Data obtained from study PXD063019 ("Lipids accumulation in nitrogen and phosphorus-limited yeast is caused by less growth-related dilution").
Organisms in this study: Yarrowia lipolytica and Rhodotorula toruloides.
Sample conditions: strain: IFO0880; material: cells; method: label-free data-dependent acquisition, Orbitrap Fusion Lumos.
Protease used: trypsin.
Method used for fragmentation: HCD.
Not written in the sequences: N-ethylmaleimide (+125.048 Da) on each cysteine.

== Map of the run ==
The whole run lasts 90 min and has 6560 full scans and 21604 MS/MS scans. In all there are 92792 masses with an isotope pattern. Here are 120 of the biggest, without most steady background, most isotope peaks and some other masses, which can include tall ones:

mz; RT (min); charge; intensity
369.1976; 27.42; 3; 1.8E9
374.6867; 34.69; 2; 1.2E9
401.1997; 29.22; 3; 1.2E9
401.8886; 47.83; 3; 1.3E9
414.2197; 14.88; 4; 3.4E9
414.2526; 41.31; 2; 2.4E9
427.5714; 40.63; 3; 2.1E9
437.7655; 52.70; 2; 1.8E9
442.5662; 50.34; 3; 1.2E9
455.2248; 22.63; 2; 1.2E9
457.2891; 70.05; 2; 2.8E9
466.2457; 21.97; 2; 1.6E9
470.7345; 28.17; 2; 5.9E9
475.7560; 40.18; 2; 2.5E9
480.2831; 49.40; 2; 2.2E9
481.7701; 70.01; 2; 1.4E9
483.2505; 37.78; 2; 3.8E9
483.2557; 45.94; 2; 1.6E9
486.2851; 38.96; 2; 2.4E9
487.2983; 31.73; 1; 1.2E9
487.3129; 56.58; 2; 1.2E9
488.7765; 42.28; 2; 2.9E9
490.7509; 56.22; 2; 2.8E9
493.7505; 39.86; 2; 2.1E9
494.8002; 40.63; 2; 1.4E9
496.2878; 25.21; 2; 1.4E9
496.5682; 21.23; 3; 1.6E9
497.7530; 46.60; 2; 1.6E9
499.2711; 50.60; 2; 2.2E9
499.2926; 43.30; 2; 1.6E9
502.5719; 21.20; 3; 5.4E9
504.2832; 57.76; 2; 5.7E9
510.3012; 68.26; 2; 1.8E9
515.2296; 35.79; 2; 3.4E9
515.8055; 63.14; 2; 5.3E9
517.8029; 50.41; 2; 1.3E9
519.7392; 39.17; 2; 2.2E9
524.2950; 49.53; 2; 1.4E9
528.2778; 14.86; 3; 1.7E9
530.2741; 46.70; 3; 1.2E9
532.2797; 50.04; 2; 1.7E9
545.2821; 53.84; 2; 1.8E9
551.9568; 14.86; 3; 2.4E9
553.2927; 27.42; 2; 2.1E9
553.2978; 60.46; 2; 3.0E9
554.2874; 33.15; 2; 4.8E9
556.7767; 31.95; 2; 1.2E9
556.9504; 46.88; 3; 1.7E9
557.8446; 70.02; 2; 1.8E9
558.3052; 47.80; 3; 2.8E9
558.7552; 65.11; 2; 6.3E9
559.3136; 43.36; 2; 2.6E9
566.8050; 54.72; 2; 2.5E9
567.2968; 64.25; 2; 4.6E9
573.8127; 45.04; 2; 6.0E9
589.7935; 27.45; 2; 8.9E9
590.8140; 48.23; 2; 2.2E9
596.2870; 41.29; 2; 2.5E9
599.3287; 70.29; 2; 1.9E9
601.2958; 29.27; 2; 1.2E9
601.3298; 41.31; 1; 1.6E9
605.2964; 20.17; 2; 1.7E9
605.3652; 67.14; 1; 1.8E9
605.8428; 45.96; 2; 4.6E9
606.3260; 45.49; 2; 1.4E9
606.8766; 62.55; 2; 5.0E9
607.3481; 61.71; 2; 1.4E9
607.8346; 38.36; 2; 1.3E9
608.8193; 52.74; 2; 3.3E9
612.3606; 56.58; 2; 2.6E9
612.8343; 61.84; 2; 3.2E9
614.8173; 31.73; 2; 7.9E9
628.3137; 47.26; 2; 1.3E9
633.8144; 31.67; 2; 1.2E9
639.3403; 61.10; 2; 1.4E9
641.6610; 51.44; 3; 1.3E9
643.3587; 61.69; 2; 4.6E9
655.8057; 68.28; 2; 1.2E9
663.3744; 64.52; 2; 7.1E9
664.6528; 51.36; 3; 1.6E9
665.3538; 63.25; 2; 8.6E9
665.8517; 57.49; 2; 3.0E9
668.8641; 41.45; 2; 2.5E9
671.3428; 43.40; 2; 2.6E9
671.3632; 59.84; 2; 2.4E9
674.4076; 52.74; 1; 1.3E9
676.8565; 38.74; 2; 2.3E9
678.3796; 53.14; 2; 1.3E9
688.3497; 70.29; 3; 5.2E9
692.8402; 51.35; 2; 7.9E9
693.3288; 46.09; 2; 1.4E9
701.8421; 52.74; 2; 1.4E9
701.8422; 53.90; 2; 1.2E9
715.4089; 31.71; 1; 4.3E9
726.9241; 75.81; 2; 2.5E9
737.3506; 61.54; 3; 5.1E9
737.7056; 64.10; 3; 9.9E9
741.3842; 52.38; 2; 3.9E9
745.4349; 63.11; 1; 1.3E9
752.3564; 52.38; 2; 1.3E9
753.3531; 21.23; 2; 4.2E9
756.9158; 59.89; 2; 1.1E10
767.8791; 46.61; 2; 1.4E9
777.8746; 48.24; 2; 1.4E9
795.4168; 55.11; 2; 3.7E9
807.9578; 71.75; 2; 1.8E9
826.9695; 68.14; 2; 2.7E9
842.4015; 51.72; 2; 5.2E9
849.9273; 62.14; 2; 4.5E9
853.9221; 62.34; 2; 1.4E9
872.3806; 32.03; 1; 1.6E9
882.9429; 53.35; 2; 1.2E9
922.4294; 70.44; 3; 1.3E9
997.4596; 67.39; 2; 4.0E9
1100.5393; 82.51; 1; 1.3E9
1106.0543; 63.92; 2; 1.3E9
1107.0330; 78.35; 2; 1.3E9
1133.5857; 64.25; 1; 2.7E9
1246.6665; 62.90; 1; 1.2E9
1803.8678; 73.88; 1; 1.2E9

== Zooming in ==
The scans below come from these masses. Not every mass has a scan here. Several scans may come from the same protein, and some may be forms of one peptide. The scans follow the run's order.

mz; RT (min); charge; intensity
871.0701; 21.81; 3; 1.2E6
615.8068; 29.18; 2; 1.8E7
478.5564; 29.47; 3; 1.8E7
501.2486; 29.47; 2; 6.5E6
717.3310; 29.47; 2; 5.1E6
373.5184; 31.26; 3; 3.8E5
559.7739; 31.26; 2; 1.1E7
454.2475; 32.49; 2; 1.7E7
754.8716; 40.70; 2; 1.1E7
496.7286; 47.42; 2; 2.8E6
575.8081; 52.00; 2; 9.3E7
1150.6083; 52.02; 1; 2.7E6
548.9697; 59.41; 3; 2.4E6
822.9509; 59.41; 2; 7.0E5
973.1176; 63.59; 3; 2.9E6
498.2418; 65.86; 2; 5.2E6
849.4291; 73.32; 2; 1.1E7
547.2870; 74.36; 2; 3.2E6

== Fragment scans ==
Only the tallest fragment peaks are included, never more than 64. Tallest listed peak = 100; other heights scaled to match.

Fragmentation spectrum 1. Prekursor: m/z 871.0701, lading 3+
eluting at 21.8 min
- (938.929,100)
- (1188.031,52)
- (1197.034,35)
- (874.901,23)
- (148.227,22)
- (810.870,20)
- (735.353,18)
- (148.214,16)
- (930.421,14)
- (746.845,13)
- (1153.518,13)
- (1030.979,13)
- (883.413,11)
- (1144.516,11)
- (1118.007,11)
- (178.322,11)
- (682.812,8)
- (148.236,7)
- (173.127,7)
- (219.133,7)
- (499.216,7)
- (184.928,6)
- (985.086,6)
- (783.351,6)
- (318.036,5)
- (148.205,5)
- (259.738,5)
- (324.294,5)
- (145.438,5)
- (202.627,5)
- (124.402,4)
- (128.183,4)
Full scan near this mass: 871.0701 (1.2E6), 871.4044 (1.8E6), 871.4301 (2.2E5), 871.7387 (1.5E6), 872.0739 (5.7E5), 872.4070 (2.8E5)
Fragment matches: 219.133 -> y2, 735.353 -> y8, 682.812 -> b14++, 746.845 -> b15++, 810.870 -> b16++, 874.901 -> b17++, 938.929 -> b18++, 1030.979 -> b20++, 1118.007 -> b22++, 1153.518 -> b23++, 1197.034 -> b24++, 930.421 -> b18-NH3++, 1144.516 -> b23-H2O++, 1188.031 -> b24-H2O++
Match: SPSPRPHSTGSDSAQQQQPSSSASLS
Probability: 90%
From: RNA-binding protein VTS1 (FGENESH: predicted gene_18.87, A0A0K3CSR7)

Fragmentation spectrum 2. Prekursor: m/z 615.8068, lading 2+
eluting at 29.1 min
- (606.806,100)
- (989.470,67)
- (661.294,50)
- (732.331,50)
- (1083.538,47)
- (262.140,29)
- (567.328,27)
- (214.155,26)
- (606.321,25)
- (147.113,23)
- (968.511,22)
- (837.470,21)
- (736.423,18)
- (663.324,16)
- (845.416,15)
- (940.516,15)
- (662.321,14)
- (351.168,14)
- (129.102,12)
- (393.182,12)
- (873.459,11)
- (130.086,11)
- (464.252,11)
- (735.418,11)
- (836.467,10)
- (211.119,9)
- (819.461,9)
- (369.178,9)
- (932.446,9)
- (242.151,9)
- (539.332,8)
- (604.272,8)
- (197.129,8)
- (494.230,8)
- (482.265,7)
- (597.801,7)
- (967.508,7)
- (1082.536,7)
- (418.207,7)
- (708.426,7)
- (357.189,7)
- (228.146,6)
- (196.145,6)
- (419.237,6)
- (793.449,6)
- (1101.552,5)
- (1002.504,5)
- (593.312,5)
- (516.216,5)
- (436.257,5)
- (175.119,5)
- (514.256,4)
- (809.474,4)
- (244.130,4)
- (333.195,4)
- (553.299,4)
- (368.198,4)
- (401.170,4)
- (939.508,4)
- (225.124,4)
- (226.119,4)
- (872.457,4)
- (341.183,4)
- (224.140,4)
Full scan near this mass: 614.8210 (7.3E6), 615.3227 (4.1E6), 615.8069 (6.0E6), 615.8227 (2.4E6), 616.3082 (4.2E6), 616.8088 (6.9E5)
Fragment matches: 175.119 -> y1, 418.207 -> y4, 604.272 -> y6, 661.294 -> y7, 732.331 -> y8, 845.416 -> y9, 932.446 -> y10, 989.470 -> y11, 242.151 -> b2, 224.140 -> b2-H2O, 225.124 -> b2-NH3, 368.198 -> b4-H2O, 369.178 -> b4-NH3, 482.265 -> b5-NH3, 553.299 -> b6-NH3, 214.155 -> a2, 606.806 -> precursor-H2O++
Match: QIGSLAGGEGGER
Probability: 99%
From: FAD dependent oxidoreductase domain-containing protein (AAT19DRAFT_11876, A0A2S9ZVS6)
Probably mixed in: AREPLPATMDK (2+, m/z 614.82): 147.113 -> y1, 228.146 -> b2, 262.140 -> y2, 357.189 -> b3, 393.182 -> y3, 494.230 -> y4, 567.328 -> b5, 662.321 -> y6, 735.418 -> b7, 836.467 -> b8, 872.457 -> y8, 967.508 -> b9, 1082.536 -> b10

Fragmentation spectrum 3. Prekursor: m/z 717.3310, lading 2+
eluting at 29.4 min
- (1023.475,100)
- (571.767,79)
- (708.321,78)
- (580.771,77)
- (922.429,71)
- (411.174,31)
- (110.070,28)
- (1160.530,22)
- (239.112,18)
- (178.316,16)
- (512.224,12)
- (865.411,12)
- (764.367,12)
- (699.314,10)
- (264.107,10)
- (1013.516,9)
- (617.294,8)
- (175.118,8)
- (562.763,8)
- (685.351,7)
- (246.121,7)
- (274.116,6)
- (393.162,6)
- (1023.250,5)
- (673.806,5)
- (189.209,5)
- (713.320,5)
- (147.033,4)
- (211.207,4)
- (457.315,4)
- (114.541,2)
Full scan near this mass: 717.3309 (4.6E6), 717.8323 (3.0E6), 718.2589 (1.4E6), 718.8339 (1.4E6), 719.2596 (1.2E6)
Fragment matches: 175.118 -> y1, 617.294 -> y5, 764.367 -> y6, 865.411 -> y7, 922.429 -> y8, 1023.475 -> y9, 1160.530 -> y10, 580.771 -> y10++, 673.806 -> y11++, 274.116 -> b2, 411.174 -> b3, 512.224 -> b4, 571.767 -> y10-H2O++, 393.162 -> b3-H2O, 246.121 -> a2, 708.321 -> precursor-H2O++, 239.112 -> internal HT, 110.070 -> imm. H
Match: SWHTGTFANQER
Probability: 99%
From: Pre-mRNA splicing factor-domain containing protein (AAT19DRAFT_14445, A0A2T0ABP1)

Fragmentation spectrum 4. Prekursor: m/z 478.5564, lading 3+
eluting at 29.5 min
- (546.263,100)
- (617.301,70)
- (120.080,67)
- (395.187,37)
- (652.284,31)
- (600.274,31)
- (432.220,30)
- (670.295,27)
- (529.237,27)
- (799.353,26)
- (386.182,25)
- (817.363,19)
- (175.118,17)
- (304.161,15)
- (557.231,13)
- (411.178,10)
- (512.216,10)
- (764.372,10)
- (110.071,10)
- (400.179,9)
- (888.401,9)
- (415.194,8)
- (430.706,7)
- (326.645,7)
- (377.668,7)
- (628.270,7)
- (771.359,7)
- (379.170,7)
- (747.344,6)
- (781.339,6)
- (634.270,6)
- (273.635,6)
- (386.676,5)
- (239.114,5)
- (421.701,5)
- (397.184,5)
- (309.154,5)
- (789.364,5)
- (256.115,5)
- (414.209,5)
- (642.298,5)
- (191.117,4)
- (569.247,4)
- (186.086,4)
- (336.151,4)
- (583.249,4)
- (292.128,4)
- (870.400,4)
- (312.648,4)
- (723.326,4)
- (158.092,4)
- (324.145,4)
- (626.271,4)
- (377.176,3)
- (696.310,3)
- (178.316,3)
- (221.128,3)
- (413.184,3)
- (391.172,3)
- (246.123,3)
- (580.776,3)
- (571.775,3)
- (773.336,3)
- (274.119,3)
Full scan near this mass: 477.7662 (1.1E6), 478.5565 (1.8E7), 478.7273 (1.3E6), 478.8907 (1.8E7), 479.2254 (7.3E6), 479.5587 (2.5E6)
The same neutral mass as scan 3, at another charge and at about the same time. Shared peaks include scan 3's b2, b3, y1, y5, y6 and y10++.
Fragment matches: 175.118 -> y1, 304.161 -> y2, 432.220 -> y3, 546.263 -> y4, 273.635 -> y4++, 617.301 -> y5, 309.154 -> y5++, 764.372 -> y6, 580.776 -> y10++, 274.119 -> b2, 411.178 -> b3, 569.247 -> b5, 670.295 -> b6, 817.363 -> b7, 888.401 -> b8, 158.092 -> y1-NH3, 414.209 -> y3-H2O, 415.194 -> y3-NH3, 529.237 -> y4-NH3, 600.274 -> y5-NH3, 747.344 -> y6-NH3, 571.775 -> y10-H2O++, 652.284 -> b6-H2O, 326.645 -> b6-H2O++, 799.353 -> b7-H2O, 400.179 -> b7-H2O++, 246.123 -> a2, 642.298 -> a6, 789.364 -> a7, 186.086 -> internal AN, 239.114 -> internal HT, 324.145 -> internal WH, 397.184 -> internal HTGT, 110.071 -> imm. H, 120.080 -> imm. F
Match: SWHTGTFANQER
Probability: 99%
From: Pre-mRNA splicing factor-domain containing protein (AAT19DRAFT_14445, A0A2T0ABP1)

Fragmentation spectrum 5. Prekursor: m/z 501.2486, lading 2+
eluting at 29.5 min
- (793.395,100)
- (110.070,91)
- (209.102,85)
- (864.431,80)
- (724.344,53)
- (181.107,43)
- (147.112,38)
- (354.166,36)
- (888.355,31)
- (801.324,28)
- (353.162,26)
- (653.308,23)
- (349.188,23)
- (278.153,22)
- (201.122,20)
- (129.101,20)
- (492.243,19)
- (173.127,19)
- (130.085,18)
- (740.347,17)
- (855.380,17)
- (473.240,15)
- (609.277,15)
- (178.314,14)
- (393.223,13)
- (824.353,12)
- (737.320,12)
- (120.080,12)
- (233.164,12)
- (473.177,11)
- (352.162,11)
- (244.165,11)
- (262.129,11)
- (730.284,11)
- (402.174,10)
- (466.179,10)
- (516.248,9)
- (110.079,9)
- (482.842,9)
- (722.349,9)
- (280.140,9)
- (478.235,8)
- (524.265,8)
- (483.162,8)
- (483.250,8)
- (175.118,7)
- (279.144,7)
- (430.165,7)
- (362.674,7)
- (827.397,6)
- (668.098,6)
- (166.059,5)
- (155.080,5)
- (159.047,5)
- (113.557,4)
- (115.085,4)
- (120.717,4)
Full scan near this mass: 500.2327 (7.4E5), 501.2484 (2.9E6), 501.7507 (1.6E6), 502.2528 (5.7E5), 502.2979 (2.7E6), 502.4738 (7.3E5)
Fragment matches: 147.112 -> y1, 278.153 -> y2, 349.188 -> y3, 478.235 -> y4, 609.277 -> y5, 722.349 -> y6, 793.395 -> y7, 864.431 -> y8, 209.102 -> b2, 280.140 -> b3, 393.223 -> b4, 524.265 -> b5, 653.308 -> b6, 724.344 -> b7, 362.674 -> b7++, 855.380 -> b8, 129.101 -> y1-H2O, 130.085 -> y1-NH3, 353.162 -> y6-NH3++, 262.129 -> b3-H2O, 181.107 -> a2, 492.243 -> precursor-H2O++, 110.070 -> imm. H
Match: HAAIMEAMK
Probability: 99%
From: Vacuolar import and degradation protein 21 (FGENESH: predicted gene_9.394, A0A0K3CKG9)

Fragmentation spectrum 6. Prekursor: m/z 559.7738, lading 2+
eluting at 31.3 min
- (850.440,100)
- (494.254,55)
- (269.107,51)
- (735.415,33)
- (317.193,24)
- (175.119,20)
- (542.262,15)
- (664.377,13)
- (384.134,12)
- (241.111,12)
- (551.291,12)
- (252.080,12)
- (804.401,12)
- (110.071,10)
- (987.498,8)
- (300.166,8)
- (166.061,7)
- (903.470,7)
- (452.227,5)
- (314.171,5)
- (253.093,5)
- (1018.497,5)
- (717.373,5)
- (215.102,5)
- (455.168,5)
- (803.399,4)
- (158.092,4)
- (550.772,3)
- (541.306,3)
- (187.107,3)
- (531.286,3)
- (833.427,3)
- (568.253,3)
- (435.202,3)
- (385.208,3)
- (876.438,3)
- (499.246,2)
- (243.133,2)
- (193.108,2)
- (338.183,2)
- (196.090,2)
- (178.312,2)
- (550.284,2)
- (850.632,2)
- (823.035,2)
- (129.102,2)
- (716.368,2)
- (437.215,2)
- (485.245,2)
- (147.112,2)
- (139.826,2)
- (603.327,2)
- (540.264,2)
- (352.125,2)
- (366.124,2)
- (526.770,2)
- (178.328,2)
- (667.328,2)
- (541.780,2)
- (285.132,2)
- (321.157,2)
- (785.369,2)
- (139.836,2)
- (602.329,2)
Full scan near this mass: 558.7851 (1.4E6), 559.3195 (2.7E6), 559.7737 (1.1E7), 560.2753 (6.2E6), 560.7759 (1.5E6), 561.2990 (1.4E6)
Fragment matches: 175.119 -> y1, 338.183 -> y2, 452.227 -> y3, 551.291 -> y4, 664.377 -> y5, 735.415 -> y6, 850.440 -> y7, 987.498 -> y8, 494.254 -> y8++, 269.107 -> b2, 384.134 -> b3, 455.168 -> b4, 568.253 -> b5, 667.328 -> b6, 158.092 -> y1-NH3, 321.157 -> y2-NH3, 435.202 -> y3-NH3, 485.245 -> y8-H2O++, 366.124 -> b3-H2O, 241.111 -> a2, 550.772 -> precursor-H2O++, 253.093 -> internal HD, 437.215 -> internal HDAL, 110.071 -> imm. H
Match: MHDALVNYR
Probability: 99%
From: RHTO0S16e00804g1_1 (RHTO0S_16e00804g, A0A061BDQ1)

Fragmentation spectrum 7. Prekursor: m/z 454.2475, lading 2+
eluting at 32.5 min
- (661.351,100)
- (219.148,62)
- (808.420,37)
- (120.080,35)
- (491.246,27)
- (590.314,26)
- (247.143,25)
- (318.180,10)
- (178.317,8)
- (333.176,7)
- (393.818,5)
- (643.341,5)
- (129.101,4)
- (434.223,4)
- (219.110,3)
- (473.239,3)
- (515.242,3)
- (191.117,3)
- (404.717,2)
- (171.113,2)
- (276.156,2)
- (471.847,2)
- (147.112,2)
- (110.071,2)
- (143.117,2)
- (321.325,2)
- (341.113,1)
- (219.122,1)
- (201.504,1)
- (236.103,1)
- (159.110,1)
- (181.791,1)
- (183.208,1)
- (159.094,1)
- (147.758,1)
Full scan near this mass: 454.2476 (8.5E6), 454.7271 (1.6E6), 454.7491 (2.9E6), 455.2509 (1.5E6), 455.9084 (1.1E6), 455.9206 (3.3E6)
Fragment matches: 147.112 -> y1, 276.156 -> y2, 333.176 -> y3, 434.223 -> y4, 491.246 -> y5, 590.314 -> y6, 661.351 -> y7, 808.420 -> y8, 404.717 -> y8++, 247.143 -> b2, 318.180 -> b3, 129.101 -> y1-H2O, 473.239 -> y5-H2O, 643.341 -> y7-H2O, 219.148 -> a2, 143.117 -> internal AV-CO, 171.113 -> internal AV, 191.117 -> internal FA-CO, 219.110 -> internal FA, 120.080 -> imm. F
Match: VFAVGTGEK
Probability: 99%
From: Regulator of chromosome condensation 1/beta-lactamase-inhibitor protein II (AAT19DRAFT_12322, A0A2T0AFZ0)

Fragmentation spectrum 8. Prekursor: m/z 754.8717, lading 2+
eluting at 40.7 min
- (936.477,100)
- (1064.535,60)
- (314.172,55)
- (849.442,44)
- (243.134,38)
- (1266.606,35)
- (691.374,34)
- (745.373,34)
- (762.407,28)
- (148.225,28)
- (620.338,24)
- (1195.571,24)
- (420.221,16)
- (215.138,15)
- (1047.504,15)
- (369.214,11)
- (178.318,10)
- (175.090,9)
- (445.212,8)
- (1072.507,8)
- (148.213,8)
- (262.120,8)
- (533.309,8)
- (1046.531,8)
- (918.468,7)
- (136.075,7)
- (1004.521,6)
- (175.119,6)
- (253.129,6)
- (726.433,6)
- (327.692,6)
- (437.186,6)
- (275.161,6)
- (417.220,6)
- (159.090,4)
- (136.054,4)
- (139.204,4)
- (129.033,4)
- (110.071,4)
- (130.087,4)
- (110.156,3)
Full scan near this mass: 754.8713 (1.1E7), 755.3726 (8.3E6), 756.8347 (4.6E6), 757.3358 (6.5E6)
Fragment matches: 175.119 -> y1, 420.221 -> y4, 533.309 -> y5, 620.338 -> y6, 691.374 -> y7, 762.407 -> y8, 849.442 -> y9, 936.477 -> y10, 1064.535 -> y11, 1195.571 -> y12, 1266.606 -> y13, 243.134 -> b2, 314.172 -> b3, 445.212 -> b4, 918.468 -> y10-H2O, 1046.531 -> y11-H2O, 1047.504 -> y11-NH3, 1072.507 -> b11-NH3, 215.138 -> a2, 417.220 -> a4
Match: LEAMQSSAASLSASR
Probability: 99%
From: Pre-mRNA splicing factor-domain containing protein (AAT19DRAFT_14445, A0A2T0ABP1)

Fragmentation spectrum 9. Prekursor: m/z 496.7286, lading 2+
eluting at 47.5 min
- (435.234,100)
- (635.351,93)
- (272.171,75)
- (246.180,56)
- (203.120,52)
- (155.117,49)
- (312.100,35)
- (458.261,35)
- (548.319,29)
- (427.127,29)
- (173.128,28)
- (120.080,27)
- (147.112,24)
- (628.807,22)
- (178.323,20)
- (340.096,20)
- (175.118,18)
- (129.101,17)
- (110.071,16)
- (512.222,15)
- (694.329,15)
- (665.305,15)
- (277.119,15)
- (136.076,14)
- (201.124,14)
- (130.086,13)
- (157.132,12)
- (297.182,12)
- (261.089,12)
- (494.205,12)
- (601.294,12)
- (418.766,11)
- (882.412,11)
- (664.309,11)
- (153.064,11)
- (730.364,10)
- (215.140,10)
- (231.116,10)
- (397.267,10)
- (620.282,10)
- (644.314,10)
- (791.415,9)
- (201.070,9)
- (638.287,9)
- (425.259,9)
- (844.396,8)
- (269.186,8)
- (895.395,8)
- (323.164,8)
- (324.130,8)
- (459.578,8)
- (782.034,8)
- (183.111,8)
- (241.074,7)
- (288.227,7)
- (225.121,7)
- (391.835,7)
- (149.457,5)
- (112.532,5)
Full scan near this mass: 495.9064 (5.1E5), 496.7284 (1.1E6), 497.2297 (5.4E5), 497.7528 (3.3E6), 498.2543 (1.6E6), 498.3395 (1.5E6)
Fragment matches: 175.118 -> y1, 272.171 -> y2, 435.234 -> y3, 548.319 -> y4, 635.351 -> y5, 340.096 -> b2-H2O, 427.127 -> b3-H2O, 136.076 -> imm. Y
Match: ECSLYPR
Probability: 98%
From: Molybdopterin biosynthesis protein MoeA (Rt10032_c06g2693, A0A511KFG9)

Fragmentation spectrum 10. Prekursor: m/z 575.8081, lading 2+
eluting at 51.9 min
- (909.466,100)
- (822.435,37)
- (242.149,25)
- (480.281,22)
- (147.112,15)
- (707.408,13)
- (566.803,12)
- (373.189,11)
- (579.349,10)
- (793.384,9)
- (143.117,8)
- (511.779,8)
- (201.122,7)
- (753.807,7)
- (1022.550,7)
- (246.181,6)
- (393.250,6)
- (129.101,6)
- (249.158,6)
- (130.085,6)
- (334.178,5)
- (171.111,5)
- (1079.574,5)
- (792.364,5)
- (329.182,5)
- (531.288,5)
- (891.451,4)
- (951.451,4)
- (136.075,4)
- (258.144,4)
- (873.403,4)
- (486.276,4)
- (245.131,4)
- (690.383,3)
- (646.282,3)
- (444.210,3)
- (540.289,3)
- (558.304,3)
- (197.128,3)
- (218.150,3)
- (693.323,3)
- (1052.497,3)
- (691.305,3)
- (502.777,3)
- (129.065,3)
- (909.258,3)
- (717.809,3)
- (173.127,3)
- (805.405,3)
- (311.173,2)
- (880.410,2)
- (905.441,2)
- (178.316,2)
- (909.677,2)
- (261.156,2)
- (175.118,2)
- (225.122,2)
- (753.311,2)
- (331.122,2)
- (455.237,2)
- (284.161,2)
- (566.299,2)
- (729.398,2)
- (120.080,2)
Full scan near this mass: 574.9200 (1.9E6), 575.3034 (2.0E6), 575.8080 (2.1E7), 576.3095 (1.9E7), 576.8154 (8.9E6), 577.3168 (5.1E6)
Fragment matches: 147.112 -> y1, 246.181 -> y2, 393.250 -> y3, 480.281 -> y4, 579.349 -> y5, 707.408 -> y6, 822.435 -> y7, 909.466 -> y8, 455.237 -> y8++, 1022.550 -> y9, 511.779 -> y9++, 1079.574 -> y10, 540.289 -> y10++, 129.065 -> b2, 242.149 -> b3, 329.182 -> b4, 444.210 -> b5, 905.441 -> b9, 129.101 -> y1-H2O, 130.085 -> y1-NH3, 690.383 -> y6-NH3, 805.405 -> y7-NH3, 891.451 -> y8-H2O, 502.777 -> y9-H2O++, 531.288 -> y10-H2O++, 311.173 -> b4-H2O, 566.803 -> precursor-H2O++, 143.117 -> internal GL-CO, 171.111 -> internal GL, 173.127 -> internal LS-CO, 201.122 -> internal LS, 258.144 -> internal GLS, 331.122 -> internal SDQ, 334.178 -> internal VSF, 120.080 -> imm. F
Match: AGLSDQVSFVK
Probability: 99%
From: BY PROTMAP: gi|472585002|gb|EMS22577.1| sterol 24-C-methyltransferase [Rhodosporidium toruloides NP11] gi|647400861|emb|CDR46685.1| RHTO0S13e00188g1_1 [Rhodosporidium toruloides] (FGENESH: predicted gene_3.271, A0A0K3C8B6)

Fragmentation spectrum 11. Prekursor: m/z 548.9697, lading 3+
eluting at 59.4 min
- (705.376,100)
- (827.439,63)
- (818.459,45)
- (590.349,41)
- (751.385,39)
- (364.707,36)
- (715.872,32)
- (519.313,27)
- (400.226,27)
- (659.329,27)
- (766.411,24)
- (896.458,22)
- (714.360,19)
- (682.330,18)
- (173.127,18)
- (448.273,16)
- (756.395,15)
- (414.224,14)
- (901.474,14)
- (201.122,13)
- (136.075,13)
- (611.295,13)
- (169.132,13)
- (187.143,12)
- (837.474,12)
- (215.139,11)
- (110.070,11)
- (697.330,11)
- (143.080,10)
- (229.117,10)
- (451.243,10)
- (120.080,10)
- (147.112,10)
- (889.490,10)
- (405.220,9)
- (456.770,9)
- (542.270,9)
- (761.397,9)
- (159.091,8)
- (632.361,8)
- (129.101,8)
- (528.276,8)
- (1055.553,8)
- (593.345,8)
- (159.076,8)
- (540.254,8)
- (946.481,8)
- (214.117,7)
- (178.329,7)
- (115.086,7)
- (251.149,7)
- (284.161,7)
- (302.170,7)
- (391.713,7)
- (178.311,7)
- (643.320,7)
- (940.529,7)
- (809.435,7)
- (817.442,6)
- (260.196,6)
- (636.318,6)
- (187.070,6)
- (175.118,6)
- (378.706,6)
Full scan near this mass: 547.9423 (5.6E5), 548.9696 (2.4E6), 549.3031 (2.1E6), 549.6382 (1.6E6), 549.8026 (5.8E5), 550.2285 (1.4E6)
Fragment matches: 147.112 -> y1, 260.196 -> y2, 448.273 -> y4, 519.313 -> y5, 590.349 -> y6, 705.376 -> y7, 818.459 -> y8, 889.490 -> y9, 715.872 -> y13++, 766.411 -> y14++, 215.139 -> b2, 593.345 -> b5, 756.395 -> b6, 378.706 -> b6++, 827.439 -> b7, 414.224 -> b7++, 940.529 -> b8, 1055.553 -> b9, 528.276 -> b9++, 129.101 -> y1-H2O, 809.435 -> b7-H2O, 405.220 -> b7-H2O++, 187.143 -> a2, 115.086 -> internal AA-CO, 143.080 -> internal AA, 159.076 -> internal AS, 187.070 -> internal DA, 229.117 -> internal LD, 251.149 -> internal LH, 542.270 -> internal LHQY, 110.070 -> imm. H, 136.075 -> imm. Y
Match: LTLHQYALDAASTIK
Probability: 99%
From: Uncharacterized protein (FGENESH: predicted gene_7.90, A0A0K3CDP9)
Probably mixed in: SITLAAMAYR (2+, m/z 548.79): 175.118 -> y1, 201.122 -> b2, 302.170 -> b3, 611.295 -> y5, 682.330 -> y6, 896.458 -> y8

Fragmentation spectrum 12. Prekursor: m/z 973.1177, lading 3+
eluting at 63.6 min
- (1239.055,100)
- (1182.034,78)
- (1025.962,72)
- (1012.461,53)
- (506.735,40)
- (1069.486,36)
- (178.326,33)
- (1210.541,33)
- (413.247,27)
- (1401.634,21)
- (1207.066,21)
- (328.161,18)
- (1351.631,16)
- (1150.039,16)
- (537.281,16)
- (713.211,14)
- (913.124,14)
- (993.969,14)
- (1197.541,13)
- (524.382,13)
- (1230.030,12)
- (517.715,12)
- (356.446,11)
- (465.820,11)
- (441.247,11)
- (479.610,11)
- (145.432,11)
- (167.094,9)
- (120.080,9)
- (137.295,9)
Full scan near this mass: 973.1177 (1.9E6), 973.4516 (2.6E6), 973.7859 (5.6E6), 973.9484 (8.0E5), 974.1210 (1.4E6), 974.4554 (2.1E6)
Fragment matches: 1012.461 -> y9, 506.735 -> y9++, 1197.541 -> y12, 1401.634 -> y14, 1025.962 -> y21++, 1069.486 -> y22++, 1182.034 -> y25++, 1210.541 -> y26++, 1239.055 -> y27++, 441.247 -> b6, 993.969 -> y21-CH4SO++, 1150.039 -> y25-CH4SO++, 537.281 -> b8-H2O, 1351.631 -> b18-H2O, 413.247 -> a6, 120.080 -> imm. F
Match: LGGGGVGGPGASPSGFGGFGFGGAPNGTM[+15.9949]HSPR
Probability: 90%
From: RNA-binding protein VTS1 (FGENESH: predicted gene_18.87, A0A0K3CSR7)

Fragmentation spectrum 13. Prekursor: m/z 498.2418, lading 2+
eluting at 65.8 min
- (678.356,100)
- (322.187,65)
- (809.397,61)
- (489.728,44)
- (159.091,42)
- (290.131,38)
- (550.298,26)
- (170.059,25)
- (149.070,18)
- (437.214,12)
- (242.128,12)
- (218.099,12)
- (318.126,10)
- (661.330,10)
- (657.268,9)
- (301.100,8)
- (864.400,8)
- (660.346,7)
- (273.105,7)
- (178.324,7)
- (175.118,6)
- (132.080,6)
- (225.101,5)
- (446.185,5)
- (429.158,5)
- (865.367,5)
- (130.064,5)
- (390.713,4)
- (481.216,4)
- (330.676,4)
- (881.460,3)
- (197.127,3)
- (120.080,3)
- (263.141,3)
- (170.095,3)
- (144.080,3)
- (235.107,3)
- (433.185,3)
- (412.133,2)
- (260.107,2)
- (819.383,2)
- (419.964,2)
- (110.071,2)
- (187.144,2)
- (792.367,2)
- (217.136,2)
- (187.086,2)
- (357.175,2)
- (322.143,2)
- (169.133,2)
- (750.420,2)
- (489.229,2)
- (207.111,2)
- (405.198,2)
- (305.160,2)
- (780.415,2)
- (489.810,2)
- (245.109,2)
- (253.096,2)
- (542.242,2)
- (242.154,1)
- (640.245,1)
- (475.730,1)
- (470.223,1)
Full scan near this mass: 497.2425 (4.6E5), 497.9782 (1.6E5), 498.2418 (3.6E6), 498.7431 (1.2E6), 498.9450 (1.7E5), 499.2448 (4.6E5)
Fragment matches: 175.118 -> y1, 322.187 -> y2, 437.214 -> y3, 550.298 -> y4, 678.356 -> y5, 809.397 -> y6, 405.198 -> y6++, 318.126 -> b2, 446.185 -> b3, 305.160 -> y2-NH3, 660.346 -> y5-H2O, 661.330 -> y5-NH3, 330.676 -> y5-H2O++, 792.367 -> y6-NH3, 429.158 -> b3-NH3, 542.242 -> b4-NH3, 657.268 -> b5-NH3, 290.131 -> a2, 489.728 -> precursor-NH3++, 260.107 -> internal MQ, 357.175 -> internal QID, 120.080 -> imm. F, 159.091 -> imm. W
Match: WMQIDFR
Probability: 99%
From: Vacuolar import and degradation protein 21 (FGENESH: predicted gene_9.394, A0A0K3CKG9)

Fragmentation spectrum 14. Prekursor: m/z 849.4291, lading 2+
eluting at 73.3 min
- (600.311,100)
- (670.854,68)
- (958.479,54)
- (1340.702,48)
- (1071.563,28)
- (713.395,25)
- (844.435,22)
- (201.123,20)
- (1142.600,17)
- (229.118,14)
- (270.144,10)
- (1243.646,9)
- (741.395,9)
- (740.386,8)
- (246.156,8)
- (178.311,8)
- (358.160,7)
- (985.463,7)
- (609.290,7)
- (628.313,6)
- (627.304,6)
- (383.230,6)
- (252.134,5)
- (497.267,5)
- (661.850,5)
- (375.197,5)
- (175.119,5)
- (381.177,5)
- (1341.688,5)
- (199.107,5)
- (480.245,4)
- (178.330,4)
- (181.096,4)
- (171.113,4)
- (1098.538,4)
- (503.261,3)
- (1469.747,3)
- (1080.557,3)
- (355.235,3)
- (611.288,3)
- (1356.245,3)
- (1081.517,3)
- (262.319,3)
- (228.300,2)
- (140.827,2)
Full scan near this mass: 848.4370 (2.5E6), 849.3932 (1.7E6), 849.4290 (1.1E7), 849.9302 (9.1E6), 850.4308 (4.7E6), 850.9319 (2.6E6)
Fragment matches: 175.119 -> y1, 246.156 -> y2, 375.197 -> y3, 503.261 -> y4, 600.311 -> y5, 713.395 -> y6, 844.435 -> y7, 958.479 -> y8, 1071.563 -> y9, 1142.600 -> y10, 1243.646 -> y11, 1340.702 -> y12, 670.854 -> y12++, 1469.747 -> y13, 229.118 -> b2, 358.160 -> b3, 627.304 -> b6, 740.386 -> b7, 985.463 -> b9, 661.850 -> y12-H2O++, 609.290 -> b6-H2O, 1081.517 -> b10-NH3, 201.123 -> a2, 171.113 -> internal PT-CO, 181.096 -> internal PT-H2O, 199.107 -> internal PT, 252.134 -> internal PTA-H2O, 270.144 -> internal PTA, 383.230 -> internal PTAL, 628.313 -> internal PTALNM
Match: DLEPTALNMIPQEAR
Probability: 99%
From: Transcription and mRNA export factor SUS1 (FGENESH: predicted gene_2.332, A0A061AFY5)

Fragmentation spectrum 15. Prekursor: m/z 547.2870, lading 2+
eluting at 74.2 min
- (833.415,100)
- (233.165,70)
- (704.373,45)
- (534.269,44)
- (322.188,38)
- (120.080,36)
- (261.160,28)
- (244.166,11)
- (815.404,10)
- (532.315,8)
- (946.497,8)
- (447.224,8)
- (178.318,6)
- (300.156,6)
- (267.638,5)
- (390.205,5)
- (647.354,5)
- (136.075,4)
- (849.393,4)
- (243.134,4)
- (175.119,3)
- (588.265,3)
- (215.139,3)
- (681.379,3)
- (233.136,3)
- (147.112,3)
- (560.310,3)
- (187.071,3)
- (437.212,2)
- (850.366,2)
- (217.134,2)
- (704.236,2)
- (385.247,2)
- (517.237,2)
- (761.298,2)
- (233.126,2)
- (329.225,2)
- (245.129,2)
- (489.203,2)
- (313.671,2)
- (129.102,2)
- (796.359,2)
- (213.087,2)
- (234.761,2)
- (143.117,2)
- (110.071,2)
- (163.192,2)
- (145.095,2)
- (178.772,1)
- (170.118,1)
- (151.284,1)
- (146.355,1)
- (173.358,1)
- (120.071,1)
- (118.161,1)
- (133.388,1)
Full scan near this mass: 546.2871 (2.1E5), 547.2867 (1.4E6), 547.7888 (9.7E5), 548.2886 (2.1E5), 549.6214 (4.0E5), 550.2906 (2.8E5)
Fragment matches: 175.119 -> y1, 322.188 -> y2, 437.212 -> y3, 534.269 -> y4, 267.638 -> y4++, 647.354 -> y5, 704.373 -> y6, 833.415 -> y7, 946.497 -> y8, 261.160 -> b2, 390.205 -> b3, 447.224 -> b4, 560.310 -> b5, 517.237 -> y4-NH3, 815.404 -> y7-H2O, 233.165 -> a2, 532.315 -> a5, 187.071 -> internal EG, 213.087 -> internal PD, 215.139 -> internal LE-CO, 243.134 -> internal LE, 300.156 -> internal LEG, 120.080 -> imm. F
Match: FLEGLPDFR
Probability: 99%
From: FAD dependent oxidoreductase domain-containing protein (AAT19DRAFT_11876, A0A2S9ZVS6)

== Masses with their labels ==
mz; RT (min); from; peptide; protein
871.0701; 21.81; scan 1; SPSPRPHSTGSDSAQQQQPSSSASLS; RNA-binding protein VTS1 (A0A0K3CSR7)
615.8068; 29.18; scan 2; QIGSLAGGEGGER; FAD dependent oxidoreductase domain-containing protein (A0A2S9ZVS6)
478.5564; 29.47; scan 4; SWHTGTFANQER; Pre-mRNA splicing factor-domain containing protein (A0A2T0ABP1)
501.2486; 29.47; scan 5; HAAIMEAMK; Vacuolar import and degradation protein 21 (A0A0K3CKG9)
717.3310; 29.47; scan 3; SWHTGTFANQER; Pre-mRNA splicing factor-domain containing protein (A0A2T0ABP1)
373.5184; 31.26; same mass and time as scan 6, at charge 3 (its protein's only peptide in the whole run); MHDALVNYR; RHTO0S16e00804g1_1 (A0A061BDQ1) (rests on one peptide)
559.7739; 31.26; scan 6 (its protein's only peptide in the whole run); MHDALVNYR; RHTO0S16e00804g1_1 (A0A061BDQ1) (rests on one peptide)
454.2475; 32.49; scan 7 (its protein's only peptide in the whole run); VFAVGTGEK; Regulator of chromosome condensation 1/beta-lactamase-inhibitor protein II (A0A2T0AFZ0) (rests on one peptide)
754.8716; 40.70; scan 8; LEAMQSSAASLSASR; Pre-mRNA splicing factor-domain containing protein (A0A2T0ABP1)
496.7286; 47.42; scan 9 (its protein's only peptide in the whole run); ECSLYPR; Molybdopterin biosynthesis protein MoeA (A0A511KFG9) (rests on one peptide)
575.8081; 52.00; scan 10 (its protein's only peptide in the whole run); AGLSDQVSFVK; BY PROTMAP: gi|472585002|gb|EMS22577.1| sterol 24-C-methyltransferase [Rhodosporidium toruloides NP11] gi|647400861|emb|CDR46685.1| RHTO0S13e00188g1_1 [Rhodosporidium toruloides] (A0A0K3C8B6) (rests on one peptide)
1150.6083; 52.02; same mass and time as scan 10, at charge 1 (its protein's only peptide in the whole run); AGLSDQVSFVK; BY PROTMAP: gi|472585002|gb|EMS22577.1| sterol 24-C-methyltransferase [Rhodosporidium toruloides NP11] gi|647400861|emb|CDR46685.1| RHTO0S13e00188g1_1 [Rhodosporidium toruloides] (A0A0K3C8B6) (rests on one peptide)
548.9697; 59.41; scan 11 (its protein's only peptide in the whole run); LTLHQYALDAASTIK; Uncharacterized protein (A0A0K3CDP9) (rests on one peptide)
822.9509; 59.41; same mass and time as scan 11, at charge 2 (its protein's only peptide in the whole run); LTLHQYALDAASTIK; Uncharacterized protein (A0A0K3CDP9) (rests on one peptide)
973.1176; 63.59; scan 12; LGGGGVGGPGASPSGFGGFGFGGAPNGTM[+15.9949]HSPR; RNA-binding protein VTS1 (A0A0K3CSR7)
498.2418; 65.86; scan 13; WMQIDFR; Vacuolar import and degradation protein 21 (A0A0K3CKG9)
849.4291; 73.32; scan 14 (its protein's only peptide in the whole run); DLEPTALNMIPQEAR; Transcription and mRNA export factor SUS1 (A0A061AFY5) (rests on one peptide)
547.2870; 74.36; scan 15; FLEGLPDFR; FAD dependent oxidoreductase domain-containing protein (A0A2S9ZVS6)

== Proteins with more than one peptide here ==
- Scans 1 and 12: 2 peptides of RNA-binding protein VTS1 (FGENESH: predicted gene_18.87, A0A0K3CSR7). These scans cover residues 332-357 and 700-732 of its 895 residues.
- Scans 2 and 15: 2 peptides of FAD dependent oxidoreductase domain-containing protein (AAT19DRAFT_11876, A0A2S9ZVS6). These scans cover residues 102-110 and 215-227 of its 364 residues.
- Scans 3, 4 and 8: 2 peptides of Pre-mRNA splicing factor-domain containing protein (AAT19DRAFT_14445, A0A2T0ABP1). These scans cover residues 11-22 and 351-365 of its 434 residues.
- Scans 5 and 13: 2 peptides of Vacuolar import and degradation protein 21 (FGENESH: predicted gene_9.394, A0A0K3CKG9). These scans cover residues 397-403 and 862-870 of its 1056 residues.